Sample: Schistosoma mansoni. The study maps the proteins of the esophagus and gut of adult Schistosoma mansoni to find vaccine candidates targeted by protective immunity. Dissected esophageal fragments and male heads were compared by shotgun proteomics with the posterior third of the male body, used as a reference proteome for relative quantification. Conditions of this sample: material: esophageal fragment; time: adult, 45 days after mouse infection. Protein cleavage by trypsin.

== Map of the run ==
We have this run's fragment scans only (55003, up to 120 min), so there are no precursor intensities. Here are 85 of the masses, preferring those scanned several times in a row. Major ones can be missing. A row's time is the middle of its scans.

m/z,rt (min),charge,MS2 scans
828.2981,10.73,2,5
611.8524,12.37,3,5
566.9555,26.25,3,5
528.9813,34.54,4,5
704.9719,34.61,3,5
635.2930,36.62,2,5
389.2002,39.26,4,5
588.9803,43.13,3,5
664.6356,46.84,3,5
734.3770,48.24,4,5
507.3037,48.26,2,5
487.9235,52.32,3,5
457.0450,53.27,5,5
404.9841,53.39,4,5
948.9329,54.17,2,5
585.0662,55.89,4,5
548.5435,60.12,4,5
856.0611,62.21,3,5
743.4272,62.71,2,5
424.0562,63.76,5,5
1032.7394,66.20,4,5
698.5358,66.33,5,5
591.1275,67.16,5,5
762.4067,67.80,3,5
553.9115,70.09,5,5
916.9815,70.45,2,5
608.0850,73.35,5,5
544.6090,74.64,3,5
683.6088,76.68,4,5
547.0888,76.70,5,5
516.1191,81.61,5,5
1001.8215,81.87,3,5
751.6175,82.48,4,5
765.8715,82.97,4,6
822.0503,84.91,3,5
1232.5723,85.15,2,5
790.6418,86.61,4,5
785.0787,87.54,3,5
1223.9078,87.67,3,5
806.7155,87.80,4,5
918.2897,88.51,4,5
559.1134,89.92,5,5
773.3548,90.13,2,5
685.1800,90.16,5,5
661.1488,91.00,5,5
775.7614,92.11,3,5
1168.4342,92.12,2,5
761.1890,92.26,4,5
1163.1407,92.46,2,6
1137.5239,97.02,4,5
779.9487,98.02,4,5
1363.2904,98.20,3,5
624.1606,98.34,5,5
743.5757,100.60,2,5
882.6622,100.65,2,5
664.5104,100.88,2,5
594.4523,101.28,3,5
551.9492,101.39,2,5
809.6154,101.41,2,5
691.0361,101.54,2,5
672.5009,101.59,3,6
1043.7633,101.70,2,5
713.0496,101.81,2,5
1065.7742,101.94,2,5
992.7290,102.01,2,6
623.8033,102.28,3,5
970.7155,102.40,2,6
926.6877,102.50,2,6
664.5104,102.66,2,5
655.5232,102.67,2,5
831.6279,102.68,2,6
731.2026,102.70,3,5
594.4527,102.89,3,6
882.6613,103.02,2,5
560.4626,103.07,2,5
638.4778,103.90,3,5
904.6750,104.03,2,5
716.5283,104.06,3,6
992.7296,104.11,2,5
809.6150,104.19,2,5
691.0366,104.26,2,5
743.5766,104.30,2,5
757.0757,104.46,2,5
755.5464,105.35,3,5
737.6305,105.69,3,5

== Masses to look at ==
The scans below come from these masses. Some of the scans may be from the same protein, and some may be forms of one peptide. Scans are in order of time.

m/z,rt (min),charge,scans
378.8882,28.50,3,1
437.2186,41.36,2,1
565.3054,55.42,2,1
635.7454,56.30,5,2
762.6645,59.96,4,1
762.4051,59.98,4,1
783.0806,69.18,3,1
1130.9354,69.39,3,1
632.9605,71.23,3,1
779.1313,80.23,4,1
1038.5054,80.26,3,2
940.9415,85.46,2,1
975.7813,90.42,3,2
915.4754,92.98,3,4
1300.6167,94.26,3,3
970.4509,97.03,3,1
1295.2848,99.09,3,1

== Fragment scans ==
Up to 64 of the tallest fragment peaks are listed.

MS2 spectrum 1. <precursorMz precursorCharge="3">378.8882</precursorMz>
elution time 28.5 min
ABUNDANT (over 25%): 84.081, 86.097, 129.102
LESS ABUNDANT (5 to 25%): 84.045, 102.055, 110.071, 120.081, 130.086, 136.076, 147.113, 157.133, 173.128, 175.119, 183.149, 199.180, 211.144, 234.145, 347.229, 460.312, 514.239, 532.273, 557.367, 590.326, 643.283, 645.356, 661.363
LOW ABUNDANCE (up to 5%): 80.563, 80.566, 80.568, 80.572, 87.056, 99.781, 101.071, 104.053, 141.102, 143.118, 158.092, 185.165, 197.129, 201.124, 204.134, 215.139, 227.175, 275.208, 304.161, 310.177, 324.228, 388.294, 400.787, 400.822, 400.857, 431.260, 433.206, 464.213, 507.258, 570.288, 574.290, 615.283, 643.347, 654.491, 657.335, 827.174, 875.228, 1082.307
Peak labels: Q-NH3 immonium = 84.045, K-NH3 immonium = 84.081, L/I immonium = 86.097, Q immonium = 101.071, y1-H2O+ = 129.102, y1-NH3+ = 130.086, Y immonium = 136.076, y1+ = 147.113, y2+ = 234.145, int. PIL = 324.228, y3+ = 347.229, y4+ = 460.312, b4+ = 507.258, y5+ = 557.367, b6-H2O+ = 657.335
Top candidate: SKQYAPILSK (high, 95%)
Protein: Exportin-1 (A0A3Q0KKU4)

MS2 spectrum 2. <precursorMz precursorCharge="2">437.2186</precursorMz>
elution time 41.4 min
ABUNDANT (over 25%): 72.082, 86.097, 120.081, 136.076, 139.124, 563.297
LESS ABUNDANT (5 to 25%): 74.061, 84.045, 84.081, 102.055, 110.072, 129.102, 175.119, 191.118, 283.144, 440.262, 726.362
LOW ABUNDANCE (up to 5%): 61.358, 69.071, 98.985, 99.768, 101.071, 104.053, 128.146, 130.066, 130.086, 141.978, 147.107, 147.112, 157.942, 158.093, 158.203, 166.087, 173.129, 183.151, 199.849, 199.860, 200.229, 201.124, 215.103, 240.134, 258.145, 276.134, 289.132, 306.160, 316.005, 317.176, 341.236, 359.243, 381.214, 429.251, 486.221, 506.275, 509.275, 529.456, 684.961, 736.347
Peak labels: L/I immonium = 86.097, M immonium = 104.053, F immonium = 120.081, Y immonium = 136.076, y1-NH3+ = 158.093, int. SL-CO = 173.129, y1+ = 175.119, int. SL = 201.124, int. GSL-H2O = 240.134, int. GSL = 258.145, a2+ = 283.144, y2-NH3+ = 289.132, y2+ = 306.160, y4+ = 506.275, y5+ = 563.297, y6+ = 726.362
Top candidate: FYGSLMR (very high, 98%)
Protein: Short neuropeptide F (A0A3Q0KLH1)

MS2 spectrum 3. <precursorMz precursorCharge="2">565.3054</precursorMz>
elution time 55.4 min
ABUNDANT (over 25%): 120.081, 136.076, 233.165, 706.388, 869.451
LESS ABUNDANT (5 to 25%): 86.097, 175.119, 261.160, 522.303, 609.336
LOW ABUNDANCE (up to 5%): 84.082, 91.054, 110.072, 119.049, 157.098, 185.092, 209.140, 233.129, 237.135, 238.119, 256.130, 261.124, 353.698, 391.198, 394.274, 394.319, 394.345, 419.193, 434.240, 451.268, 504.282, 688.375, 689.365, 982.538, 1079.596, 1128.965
Peak labels: L/I immonium = 86.097, F immonium = 120.081, Y immonium = 136.076, int. PS-CO = 157.098, y1+ = 175.119, int. PS = 185.092, int. YP-CO = 233.129, a2+ = 233.165, int. PSA-H2O = 238.119, int. PSA = 256.130, int. YP = 261.124, b2+ = 261.160, y6++ = 353.698, int. YPSA = 419.193, y3-NH3+ = 434.240, y3+ = 451.268, y4+ = 522.303, y5+ = 609.336, y6-H2O+ = 688.375, y6-NH3+ = 689.365, y6+ = 706.388, y7+ = 869.451, y8+ = 982.538
Top candidate: FLYPSAYLR (very high, 99%)
Protein: Uncharacterized protein (G4LUL7)

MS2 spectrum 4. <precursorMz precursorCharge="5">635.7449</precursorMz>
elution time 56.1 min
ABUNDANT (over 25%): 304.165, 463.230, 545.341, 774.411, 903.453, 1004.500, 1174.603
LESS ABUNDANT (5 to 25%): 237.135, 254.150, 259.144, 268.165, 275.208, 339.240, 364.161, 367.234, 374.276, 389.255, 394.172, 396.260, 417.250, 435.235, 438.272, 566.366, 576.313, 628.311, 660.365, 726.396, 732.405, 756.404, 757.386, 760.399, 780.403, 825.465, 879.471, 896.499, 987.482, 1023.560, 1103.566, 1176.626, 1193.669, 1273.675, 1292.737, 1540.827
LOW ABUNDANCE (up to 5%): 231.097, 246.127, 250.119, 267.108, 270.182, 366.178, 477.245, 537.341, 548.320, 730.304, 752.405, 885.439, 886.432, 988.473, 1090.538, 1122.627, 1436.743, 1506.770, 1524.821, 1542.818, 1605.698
Peak labels: int. TE = 231.097, int. HV = 237.135, int. EH = 267.108, int. PGI = 268.165, int. GVL = 270.182, y2+ = 275.208, b3+ = 304.165, int. LKP = 339.240, int. PEH = 364.161, int. EHV = 366.178, int. GVLP = 367.234, y3+ = 374.276, a4+ = 389.255, int. LKPG = 396.260, b4+ = 417.250, int. HVPT = 435.235, int. PGIVA = 438.272, int. PEHV = 463.230, int. LPEH = 477.245, int. PGIVAV = 537.341, y5+ = 545.341, int. PTVGC[Carbamidomethyl]L = 628.311, y6+ = 660.365, a7+ = 752.405, y7-H2O+ = 756.404, y7-NH3+ = 757.386, y7+ = 774.411, b7+ = 780.403, b8+ = 879.471, y8-H2O+ = 885.439, y8-NH3+ = 886.432, y8+ = 903.453, y9-NH3+ = 987.482, y9+ = 1004.500, y10+ = 1103.566, y11+ = 1174.603, y12+ = 1273.675, b14+ = 1506.770, y15+ = 1540.827
Top candidate: FGVLPEHVPTVGC[Carbamidomethyl]LKPGIVAVTENDGNVKK (very high, 99%)
Protein: F-ATPase delta subunit (C4QJA1)

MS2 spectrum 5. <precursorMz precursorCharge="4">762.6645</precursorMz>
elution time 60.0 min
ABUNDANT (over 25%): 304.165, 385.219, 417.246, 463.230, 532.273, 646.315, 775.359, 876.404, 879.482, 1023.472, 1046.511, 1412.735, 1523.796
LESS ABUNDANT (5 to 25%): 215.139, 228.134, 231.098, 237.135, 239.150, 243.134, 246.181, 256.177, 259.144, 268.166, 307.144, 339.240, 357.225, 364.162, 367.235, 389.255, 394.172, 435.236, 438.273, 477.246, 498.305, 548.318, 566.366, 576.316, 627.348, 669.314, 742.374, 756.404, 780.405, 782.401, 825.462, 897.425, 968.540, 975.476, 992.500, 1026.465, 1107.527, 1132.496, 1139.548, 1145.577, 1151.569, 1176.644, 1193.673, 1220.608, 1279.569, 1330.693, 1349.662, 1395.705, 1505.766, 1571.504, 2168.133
Peak labels: int. TE = 231.098, int. HV = 237.135, y2+ = 246.181, int. PGI = 268.166, b3+ = 304.165, int. LKP = 339.240, int. PEH = 364.162, int. GVLP = 367.235, a4+ = 389.255, b4+ = 417.246, int. HVPT = 435.236, int. PGIVA = 438.273, int. PEHV = 463.230, int. LPEH = 477.246, y5+ = 532.273, y6+ = 646.315, y22+++ = 756.404, y7+ = 775.359, b7+ = 780.405, y8+ = 876.404, b8+ = 879.482, y9+ = 975.476, y10+ = 1046.511, y11+ = 1145.577, b11+ = 1176.644, y14-NH3+ = 1395.705, y14+ = 1412.735, y15-NH3+ = 1523.796, y21+ = 2168.133
Top candidate: FGVLPEHVPTVGC[Carbamidomethyl]LKPGIVAVTENDGNVK selected as M+1 (high, 90%)
Protein: F-ATPase delta subunit (C4QJA1)

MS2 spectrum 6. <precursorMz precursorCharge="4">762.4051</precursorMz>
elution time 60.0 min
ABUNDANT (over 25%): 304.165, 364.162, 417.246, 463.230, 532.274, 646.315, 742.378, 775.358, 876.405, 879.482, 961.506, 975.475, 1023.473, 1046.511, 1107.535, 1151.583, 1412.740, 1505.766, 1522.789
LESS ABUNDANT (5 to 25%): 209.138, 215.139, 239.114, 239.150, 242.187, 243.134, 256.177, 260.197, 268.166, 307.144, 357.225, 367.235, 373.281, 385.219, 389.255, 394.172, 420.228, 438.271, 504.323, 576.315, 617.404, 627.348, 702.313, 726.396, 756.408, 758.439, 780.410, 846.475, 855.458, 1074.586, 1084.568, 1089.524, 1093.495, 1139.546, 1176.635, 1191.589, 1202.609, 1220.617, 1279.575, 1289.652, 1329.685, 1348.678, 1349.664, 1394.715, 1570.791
Against scan 4, the neutral mass is about 128.10 Da lighter. Recurring here: that scan's b3+, b4+ and b7+. Moved by the same mass: that scan's y6+ to 532.274 (y5+ here), y7+ to 646.315 (y6+ here), y8+ to 775.358 (y7+ here), y9+ to 876.405 (y8+ here), y10+ to 975.475 (y9+ here).
Peak labels: int. PGI = 268.166, b3+ = 304.165, int. PEH = 364.162, int. GVLP = 367.235, a4+ = 389.255, b4+ = 417.246, int. PGIVA = 438.271, int. PEHV = 463.230, y5+ = 532.274, y6+ = 646.315, y22+++ = 756.408, y7+ = 775.358, b7+ = 780.410, y8+ = 876.405, y9+ = 975.475, y10+ = 1046.511, y21++ = 1084.568, b11+ = 1176.635, y14-H2O+ = 1394.715, y14+ = 1412.740
Top candidate: FGVLPEHVPTVGC[Carbamidomethyl]LKPGIVAVTENDGNVK (high, 90%)
Protein: F-ATPase delta subunit (C4QJA1)
Probable second peptide in the scan: IITHPNFNGNTLDNDIMLIK, 3+, precursor 761.73. Ions: y2+ = 260.197, y3+ = 373.281, y4+ = 504.323, y5+ = 617.404, y7+ = 846.475, y8+ = 961.506, y9+ = 1074.586

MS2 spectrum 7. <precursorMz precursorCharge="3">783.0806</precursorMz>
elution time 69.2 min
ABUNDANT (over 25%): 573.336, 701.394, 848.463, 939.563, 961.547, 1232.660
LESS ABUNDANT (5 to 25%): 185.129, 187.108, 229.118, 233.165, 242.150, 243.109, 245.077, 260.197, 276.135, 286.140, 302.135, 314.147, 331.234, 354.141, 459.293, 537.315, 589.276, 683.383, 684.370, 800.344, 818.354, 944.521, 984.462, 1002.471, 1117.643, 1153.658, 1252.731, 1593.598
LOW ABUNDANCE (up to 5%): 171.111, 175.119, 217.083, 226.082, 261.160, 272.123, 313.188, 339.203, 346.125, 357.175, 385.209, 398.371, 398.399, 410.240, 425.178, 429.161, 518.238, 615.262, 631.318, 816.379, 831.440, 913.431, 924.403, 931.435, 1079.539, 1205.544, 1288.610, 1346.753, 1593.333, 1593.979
Peak labels: int. GL = 171.111, int. LA = 185.129, b2+ = 187.108, int. DE-CO = 217.083, int. LD = 229.118, int. LF-CO = 233.165, int. GLA = 242.150, int. QN = 243.109, int. DE = 245.077, y2+ = 260.197, int. LF = 261.160, int. DGV = 272.123, int. FQ = 276.135, int. LDG = 286.140, b3+ = 302.135, int. QAL = 313.188, int. NQA = 314.147, y3+ = 331.234, int. DET = 346.125, int. ALDG = 357.175, int. LDGV = 385.209, y4+ = 459.293, int. FQNQ = 518.238, y5+ = 573.336, b6-H2O+ = 615.262, y6-NH3+ = 684.370, y6+ = 701.394, b8-H2O+ = 800.344, b8+ = 818.354, y7-NH3+ = 831.440, y7+ = 848.463, b9-H2O+ = 913.431, b9+ = 931.435, y8-NH3+ = 944.521, y8+ = 961.547, b10-H2O+ = 984.462, b10+ = 1002.471, y10+ = 1117.643, y11+ = 1232.660
Top candidate: SVDETTQGLALDGVLFQNQALK (high, 90%)
Protein: Splicing factor U2AF subunit (C4Q2F6)

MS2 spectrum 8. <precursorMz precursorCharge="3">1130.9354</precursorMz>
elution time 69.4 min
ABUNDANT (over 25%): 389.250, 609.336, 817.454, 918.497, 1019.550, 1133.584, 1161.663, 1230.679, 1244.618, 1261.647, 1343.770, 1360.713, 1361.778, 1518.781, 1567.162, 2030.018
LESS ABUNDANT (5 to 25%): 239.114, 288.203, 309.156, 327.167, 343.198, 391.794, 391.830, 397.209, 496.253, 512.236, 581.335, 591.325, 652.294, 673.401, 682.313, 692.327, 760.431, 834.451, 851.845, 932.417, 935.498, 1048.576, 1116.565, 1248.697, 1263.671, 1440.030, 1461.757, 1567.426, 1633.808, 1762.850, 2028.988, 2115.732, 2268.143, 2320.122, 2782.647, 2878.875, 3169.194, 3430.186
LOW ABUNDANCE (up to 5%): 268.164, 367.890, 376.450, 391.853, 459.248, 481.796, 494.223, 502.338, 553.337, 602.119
Peak labels: b2+ = 239.114, int. LPG = 268.164, y2+ = 288.203, int. PQT-H2O = 309.156, int. PQT = 327.167, int. QTL = 343.198, y3+ = 389.250, int. PGLE = 397.209, b9-H2O++ = 459.248, b5+ = 496.253, y4+ = 502.338, int. PGLED = 512.236, int. PQTLL = 553.337, b11++ = 581.335, b6-H2O+ = 591.325, b6+ = 609.336, y6+ = 673.401, y7+ = 760.431, y8+ = 817.454, b8+ = 834.451, y9+ = 918.497, b9+ = 935.498, y10+ = 1019.550, b10+ = 1048.576, y11-NH3+ = 1116.565, y11+ = 1133.584, b11+ = 1161.663, b12-H2O+ = 1230.679, y12-NH3+ = 1244.618, b12+ = 1248.697, y12+ = 1261.647, b13-H2O+ = 1343.770, y13+ = 1360.713, b13+ = 1361.778, y14+ = 1461.757, y15+ = 1518.781, y16+ = 1633.808, y17+ = 1762.850, y20+ = 2030.018
Top candidate: HTTGVLPQTLLSLPGLEDGTVQNTTGSGNITIR (very high, 99%)
Protein: Splicing factor U2AF subunit (C4Q2F6)

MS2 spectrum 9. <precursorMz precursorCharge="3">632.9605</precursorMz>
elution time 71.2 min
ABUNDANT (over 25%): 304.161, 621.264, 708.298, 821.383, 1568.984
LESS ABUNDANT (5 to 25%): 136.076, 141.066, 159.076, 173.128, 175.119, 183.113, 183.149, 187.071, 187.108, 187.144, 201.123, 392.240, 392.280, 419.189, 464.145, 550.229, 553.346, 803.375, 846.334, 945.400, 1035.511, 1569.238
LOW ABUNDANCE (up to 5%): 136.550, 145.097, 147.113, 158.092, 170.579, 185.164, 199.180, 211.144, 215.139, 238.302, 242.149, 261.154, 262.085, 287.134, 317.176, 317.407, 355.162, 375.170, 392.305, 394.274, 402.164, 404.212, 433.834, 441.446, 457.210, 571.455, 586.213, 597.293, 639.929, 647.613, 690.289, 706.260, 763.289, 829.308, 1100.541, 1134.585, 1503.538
Peak labels: y1-NH3+ = 158.092, a2+ = 159.076, int. VT-CO = 173.128, y1+ = 175.119, int. VT-H2O = 183.113, b2+ = 187.071, int. TI-CO = 187.144, int. VT = 201.123, int. TI = 215.139, int. NM[Oxidation] = 262.085, y2-NH3+ = 287.134, y2+ = 304.161, int. NM[Oxidation]I = 375.170, y3-NH3+ = 402.164, y3+ = 419.189, int. SDNM[Oxidation] = 464.145, y4+ = 550.229, b6-CH4SO+ = 586.213, y5+ = 621.264, y6-H2O+ = 690.289, y6+ = 708.298, b7+ = 763.289, y7-H2O+ = 803.375, y7+ = 821.383, b9-H2O+ = 945.400, y9+ = 1035.511, y10+ = 1134.585
Top candidate: GESDNM[Oxidation]IVTILSAMDER (very high, 99%)
Protein: Eukaryotic translation initiation factor 5A (G4VDD2)

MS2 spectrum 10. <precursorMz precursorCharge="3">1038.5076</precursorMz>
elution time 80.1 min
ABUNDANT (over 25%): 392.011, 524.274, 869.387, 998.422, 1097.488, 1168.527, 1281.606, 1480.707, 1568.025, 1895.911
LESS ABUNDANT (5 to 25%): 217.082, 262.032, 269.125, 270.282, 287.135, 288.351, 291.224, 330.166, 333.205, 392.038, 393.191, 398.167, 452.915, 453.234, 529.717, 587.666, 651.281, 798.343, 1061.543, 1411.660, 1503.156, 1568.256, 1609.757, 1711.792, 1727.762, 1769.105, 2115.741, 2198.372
Peak labels: int. SE = 217.082, b3-H2O+ = 269.125, b3+ = 287.135, int. SEL = 330.166, y3+ = 393.191, b4-H2O+ = 398.167, y5+ = 651.281, y6+ = 798.343, y7+ = 869.387, y8+ = 998.422, y9+ = 1097.488, y10+ = 1168.527, y11+ = 1281.606, y13+ = 1480.707, y14+ = 1609.757, y17+ = 1895.911
Top candidate: AQSELSSATTELGKTEAQIAVEAFEEMSR (high, 90%)
Protein: F-ATPase delta subunit (C4QJA1)

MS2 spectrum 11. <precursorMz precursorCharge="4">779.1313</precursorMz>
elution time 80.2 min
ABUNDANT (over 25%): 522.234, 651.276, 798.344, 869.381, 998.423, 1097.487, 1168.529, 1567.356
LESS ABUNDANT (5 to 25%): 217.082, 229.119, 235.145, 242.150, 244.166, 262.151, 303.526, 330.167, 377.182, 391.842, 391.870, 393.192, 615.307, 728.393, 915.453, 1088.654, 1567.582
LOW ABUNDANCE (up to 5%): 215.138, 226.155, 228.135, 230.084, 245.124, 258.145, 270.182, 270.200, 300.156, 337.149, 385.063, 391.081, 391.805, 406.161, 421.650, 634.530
The same neutral mass as scan 10, in a different charge state and at about the same time. Shared peaks include scan 10's y3+, y5+, y6+, y7+, y8+, y9+ and y10+.
Peak labels: int. SE = 217.082, int. VE = 229.119, int. QI = 242.150, y2-NH3+ = 245.124, y2+ = 262.151, int. ELG = 300.156, int. SEL = 330.167, y3+ = 393.192, int. FEE = 406.161, y4+ = 522.234, y5+ = 651.276, y6+ = 798.344, y7+ = 869.381, y8+ = 998.423, y9+ = 1097.487, y10+ = 1168.529
Top candidate: AQSELSSATTELGKTEAQIAVEAFEEMSR (high, 90%)
Protein: F-ATPase delta subunit (C4QJA1)

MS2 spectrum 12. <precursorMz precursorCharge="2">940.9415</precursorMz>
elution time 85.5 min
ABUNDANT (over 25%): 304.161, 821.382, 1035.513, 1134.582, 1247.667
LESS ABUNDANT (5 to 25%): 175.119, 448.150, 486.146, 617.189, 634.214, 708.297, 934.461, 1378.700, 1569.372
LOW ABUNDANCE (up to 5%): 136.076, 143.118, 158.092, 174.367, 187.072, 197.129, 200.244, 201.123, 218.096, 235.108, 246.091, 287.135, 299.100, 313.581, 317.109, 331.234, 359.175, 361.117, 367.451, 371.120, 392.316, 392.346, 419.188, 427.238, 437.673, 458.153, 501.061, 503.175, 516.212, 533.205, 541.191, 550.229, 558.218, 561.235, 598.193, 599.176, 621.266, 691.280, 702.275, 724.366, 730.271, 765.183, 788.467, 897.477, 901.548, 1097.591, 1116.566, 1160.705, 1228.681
Compared with scan 9, the neutral mass is about 15.99 Da lighter. Recurring here: scan 9's y2+, y3+, y4+, y5+, y6+, y7+, y9+ and y10+.
Peak labels: y1-NH3+ = 158.092, y1+ = 175.119, b2+ = 187.072, int. VT = 201.123, int. NM-CO = 218.096, int. NM = 246.091, y2-NH3+ = 287.135, int. SDN-H2O = 299.100, y2+ = 304.161, int. SDN = 317.109, int. NMI = 359.175, int. DNM = 361.117, b4-H2O+ = 371.120, y3+ = 419.188, int. SDNM = 448.150, b5-NH3+ = 486.146, b5+ = 503.175, y4-NH3+ = 533.205, y4+ = 550.229, b6-NH3+ = 617.189, y5+ = 621.266, b6+ = 634.214, y6+ = 708.297, b7-NH3+ = 730.271, y7+ = 821.382, y8+ = 934.461, y9+ = 1035.513, y10-H2O+ = 1116.566, y10+ = 1134.582, y11+ = 1247.667, y12+ = 1378.700
Top candidate: GESDNMIVTILSAMDER (very high, 99%)
Protein: Eukaryotic translation initiation factor 5A (G4VDD2)

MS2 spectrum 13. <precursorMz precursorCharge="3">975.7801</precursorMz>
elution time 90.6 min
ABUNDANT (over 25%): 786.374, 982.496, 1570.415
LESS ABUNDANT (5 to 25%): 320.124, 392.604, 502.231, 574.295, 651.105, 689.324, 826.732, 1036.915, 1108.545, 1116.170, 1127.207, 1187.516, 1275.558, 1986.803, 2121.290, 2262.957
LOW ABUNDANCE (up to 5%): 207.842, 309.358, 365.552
Peak labels: b3+ = 320.124, b5-H2O+ = 502.231, y5+ = 574.295, y6+ = 689.324, y7+ = 786.374, y9+ = 982.496, b12-NH3+ = 1275.558
Top candidate: DGFLSLMGEDLNM[Oxidation]FEDIPVPDNEVGR (low, 40%) / DGFLSLM[Oxidation]GEDLNMFEDIPVPDNEVGR (very low, 20%)
Positional isomers that this scan does not fully resolve.
Protein: Eukaryotic translation initiation factor 5A (G4VDD2), if the peptide is right

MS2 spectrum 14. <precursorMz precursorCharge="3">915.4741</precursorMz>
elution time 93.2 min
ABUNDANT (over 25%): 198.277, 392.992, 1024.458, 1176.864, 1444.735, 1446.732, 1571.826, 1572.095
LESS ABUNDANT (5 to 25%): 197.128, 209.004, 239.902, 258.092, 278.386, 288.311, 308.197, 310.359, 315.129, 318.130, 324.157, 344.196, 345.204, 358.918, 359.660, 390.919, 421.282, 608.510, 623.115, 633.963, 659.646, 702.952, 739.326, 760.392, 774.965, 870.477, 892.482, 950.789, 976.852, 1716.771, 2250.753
Peak labels: int. LPP = 308.197, int. AEN = 315.129, b3+ = 318.130, int. PVF = 344.196, int. ILPP = 421.282, y6+ = 739.326, b7+ = 760.392, y9+ = 1024.458, y13+ = 1444.735
Top candidate: TTDPVFVAENILPPLLDAVADDYQK (low, 60%)
Protein: Exportin-1 (A0A3Q0KKU4), if the peptide is right

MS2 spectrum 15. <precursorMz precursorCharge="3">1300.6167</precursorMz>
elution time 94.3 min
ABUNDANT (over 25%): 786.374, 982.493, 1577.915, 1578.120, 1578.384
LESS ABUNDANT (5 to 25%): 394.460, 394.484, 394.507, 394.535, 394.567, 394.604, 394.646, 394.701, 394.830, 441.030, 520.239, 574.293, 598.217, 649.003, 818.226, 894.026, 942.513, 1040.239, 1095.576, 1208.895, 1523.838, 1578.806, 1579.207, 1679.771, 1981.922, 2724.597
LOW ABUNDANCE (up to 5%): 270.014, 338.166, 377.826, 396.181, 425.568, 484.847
Peak labels: b4+ = 520.239, y5+ = 574.293, y7+ = 786.374, y9+ = 982.493, y10+ = 1095.576
Top candidate: DYQLVDIKDGFLSLMGEDLNM[Oxidation]FEDIPVPDNEVGR (very low, 35%) / DYQLVDIKDGFLSLM[Oxidation]GEDLNMFEDIPVPDNEVGR (very low, 25%)
Positional isomers that this scan does not fully resolve.
Protein: Eukaryotic translation initiation factor 5A (G4VDD2), if the peptide is right

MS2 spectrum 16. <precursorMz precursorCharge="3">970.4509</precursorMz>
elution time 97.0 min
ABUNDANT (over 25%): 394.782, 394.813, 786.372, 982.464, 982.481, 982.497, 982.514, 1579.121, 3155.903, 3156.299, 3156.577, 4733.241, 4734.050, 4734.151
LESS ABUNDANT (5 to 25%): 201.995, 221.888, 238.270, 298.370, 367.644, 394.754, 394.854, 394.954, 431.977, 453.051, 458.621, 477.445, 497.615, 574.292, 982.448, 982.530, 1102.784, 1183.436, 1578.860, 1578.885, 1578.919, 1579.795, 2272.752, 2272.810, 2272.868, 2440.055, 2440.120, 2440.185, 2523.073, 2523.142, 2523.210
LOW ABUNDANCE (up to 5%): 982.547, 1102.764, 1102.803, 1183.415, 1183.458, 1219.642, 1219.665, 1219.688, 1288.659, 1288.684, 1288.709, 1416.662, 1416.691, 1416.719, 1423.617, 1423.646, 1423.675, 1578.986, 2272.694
Peak labels: y5+ = 574.292, y7+ = 786.372, y9+ = 982.497, b13+ = 1423.617
Top candidate: DGFLSLMGEDLNMFEDIPVPDNEVGR (low, 60%)
Protein: Eukaryotic translation initiation factor 5A (G4VDD2), if the peptide is right

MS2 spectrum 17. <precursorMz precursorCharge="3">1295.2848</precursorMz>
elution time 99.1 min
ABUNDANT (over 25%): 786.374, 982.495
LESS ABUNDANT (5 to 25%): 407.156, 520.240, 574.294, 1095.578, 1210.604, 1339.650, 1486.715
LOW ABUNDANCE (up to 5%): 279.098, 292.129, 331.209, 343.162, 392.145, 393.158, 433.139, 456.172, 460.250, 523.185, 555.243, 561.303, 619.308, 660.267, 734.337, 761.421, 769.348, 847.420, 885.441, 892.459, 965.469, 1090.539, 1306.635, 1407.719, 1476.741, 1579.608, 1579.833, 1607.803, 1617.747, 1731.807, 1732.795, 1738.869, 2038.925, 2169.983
Peak labels: b2+ = 279.098, int. YQ = 292.129, y3+ = 331.209, int. DLN = 343.162, int. FED = 392.145, int. NMF = 393.158, b3+ = 407.156, int. MGED = 433.139, int. PDNE = 456.172, y4+ = 460.250, b4+ = 520.240, int. MFED = 523.185, int. PDNEV = 555.243, y5+ = 574.294, b5+ = 619.308, b6+ = 734.337, y7-NH3+ = 769.348, y7+ = 786.374, b7+ = 847.420, y8+ = 885.441, y9-NH3+ = 965.469, y9+ = 982.495, b9+ = 1090.539, y10+ = 1095.578, y11+ = 1210.604, y12+ = 1339.650, b12+ = 1407.719, b13-H2O+ = 1476.741, y13+ = 1486.715, y14+ = 1617.747, y15+ = 1731.807, y15+ M+1 = 1732.795, b15+ = 1738.869
Top candidate: DYQLVDIKDGFLSLMGEDLNMFEDIPVPDNEVGR (very high, 99%)
Protein: Eukaryotic translation initiation factor 5A (G4VDD2)

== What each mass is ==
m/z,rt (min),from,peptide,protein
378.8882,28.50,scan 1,SKQYAPILSK,Exportin-1 (A0A3Q0KKU4)
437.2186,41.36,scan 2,FYGSLMR,Short neuropeptide F (A0A3Q0KLH1)
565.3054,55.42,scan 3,FLYPSAYLR,Uncharacterized protein (G4LUL7)
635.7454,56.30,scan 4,FGVLPEHVPTVGC[Carbamidomethyl]LKPGIVAVTENDGNVKK,F-ATPase delta subunit (C4QJA1)
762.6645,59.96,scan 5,FGVLPEHVPTVGC[Carbamidomethyl]LKPGIVAVTENDGNVK selected as M+1,F-ATPase delta subunit (C4QJA1)
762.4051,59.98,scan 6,FGVLPEHVPTVGC[Carbamidomethyl]LKPGIVAVTENDGNVK,F-ATPase delta subunit (C4QJA1)
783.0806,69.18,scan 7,SVDETTQGLALDGVLFQNQALK,Splicing factor U2AF subunit (C4Q2F6)
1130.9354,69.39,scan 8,HTTGVLPQTLLSLPGLEDGTVQNTTGSGNITIR,Splicing factor U2AF subunit (C4Q2F6)
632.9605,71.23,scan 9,GESDNM[Oxidation]IVTILSAMDER,Eukaryotic translation initiation factor 5A (G4VDD2)
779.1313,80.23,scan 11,AQSELSSATTELGKTEAQIAVEAFEEMSR,F-ATPase delta subunit (C4QJA1)
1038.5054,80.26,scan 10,AQSELSSATTELGKTEAQIAVEAFEEMSR,F-ATPase delta subunit (C4QJA1)
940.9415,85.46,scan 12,GESDNMIVTILSAMDER,Eukaryotic translation initiation factor 5A (G4VDD2)
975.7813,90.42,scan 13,DGFLSLMGEDLNM[Oxidation]FEDIPVPDNEVGR (only a guess),"Eukaryotic translation initiation factor 5A (G4VDD2), if the peptide is right"
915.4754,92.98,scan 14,TTDPVFVAENILPPLLDAVADDYQK (uncertain),"Exportin-1 (A0A3Q0KKU4), if the peptide is right"
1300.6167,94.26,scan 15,DYQLVDIKDGFLSLMGEDLNM[Oxidation]FEDIPVPDNEVGR (only a guess),"Eukaryotic translation initiation factor 5A (G4VDD2), if the peptide is right"
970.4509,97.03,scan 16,DGFLSLMGEDLNMFEDIPVPDNEVGR (uncertain),"Eukaryotic translation initiation factor 5A (G4VDD2), if the peptide is right"
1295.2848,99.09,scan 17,DYQLVDIKDGFLSLMGEDLNMFEDIPVPDNEVGR,Eukaryotic translation initiation factor 5A (G4VDD2)

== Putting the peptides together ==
- Scans 4, 5, 6, 10 and 11: 3 peptides of F-ATPase delta subunit (C4QJA1). These scans cover residues 57-86 and 127-155 of its 161 residues.
- Scans 7 and 8: 2 peptides of Splicing factor U2AF subunit (C4Q2F6). These scans cover residues 247-268 and 384-416 of its 521 residues.
- Scans 9, 12 and 17: 2 peptides of Eukaryotic translation initiation factor 5A (G4VDD2). These scans cover residues 90-123 and 133-149 of its 160 residues. Scans 13, 15 and 16 may belong here too.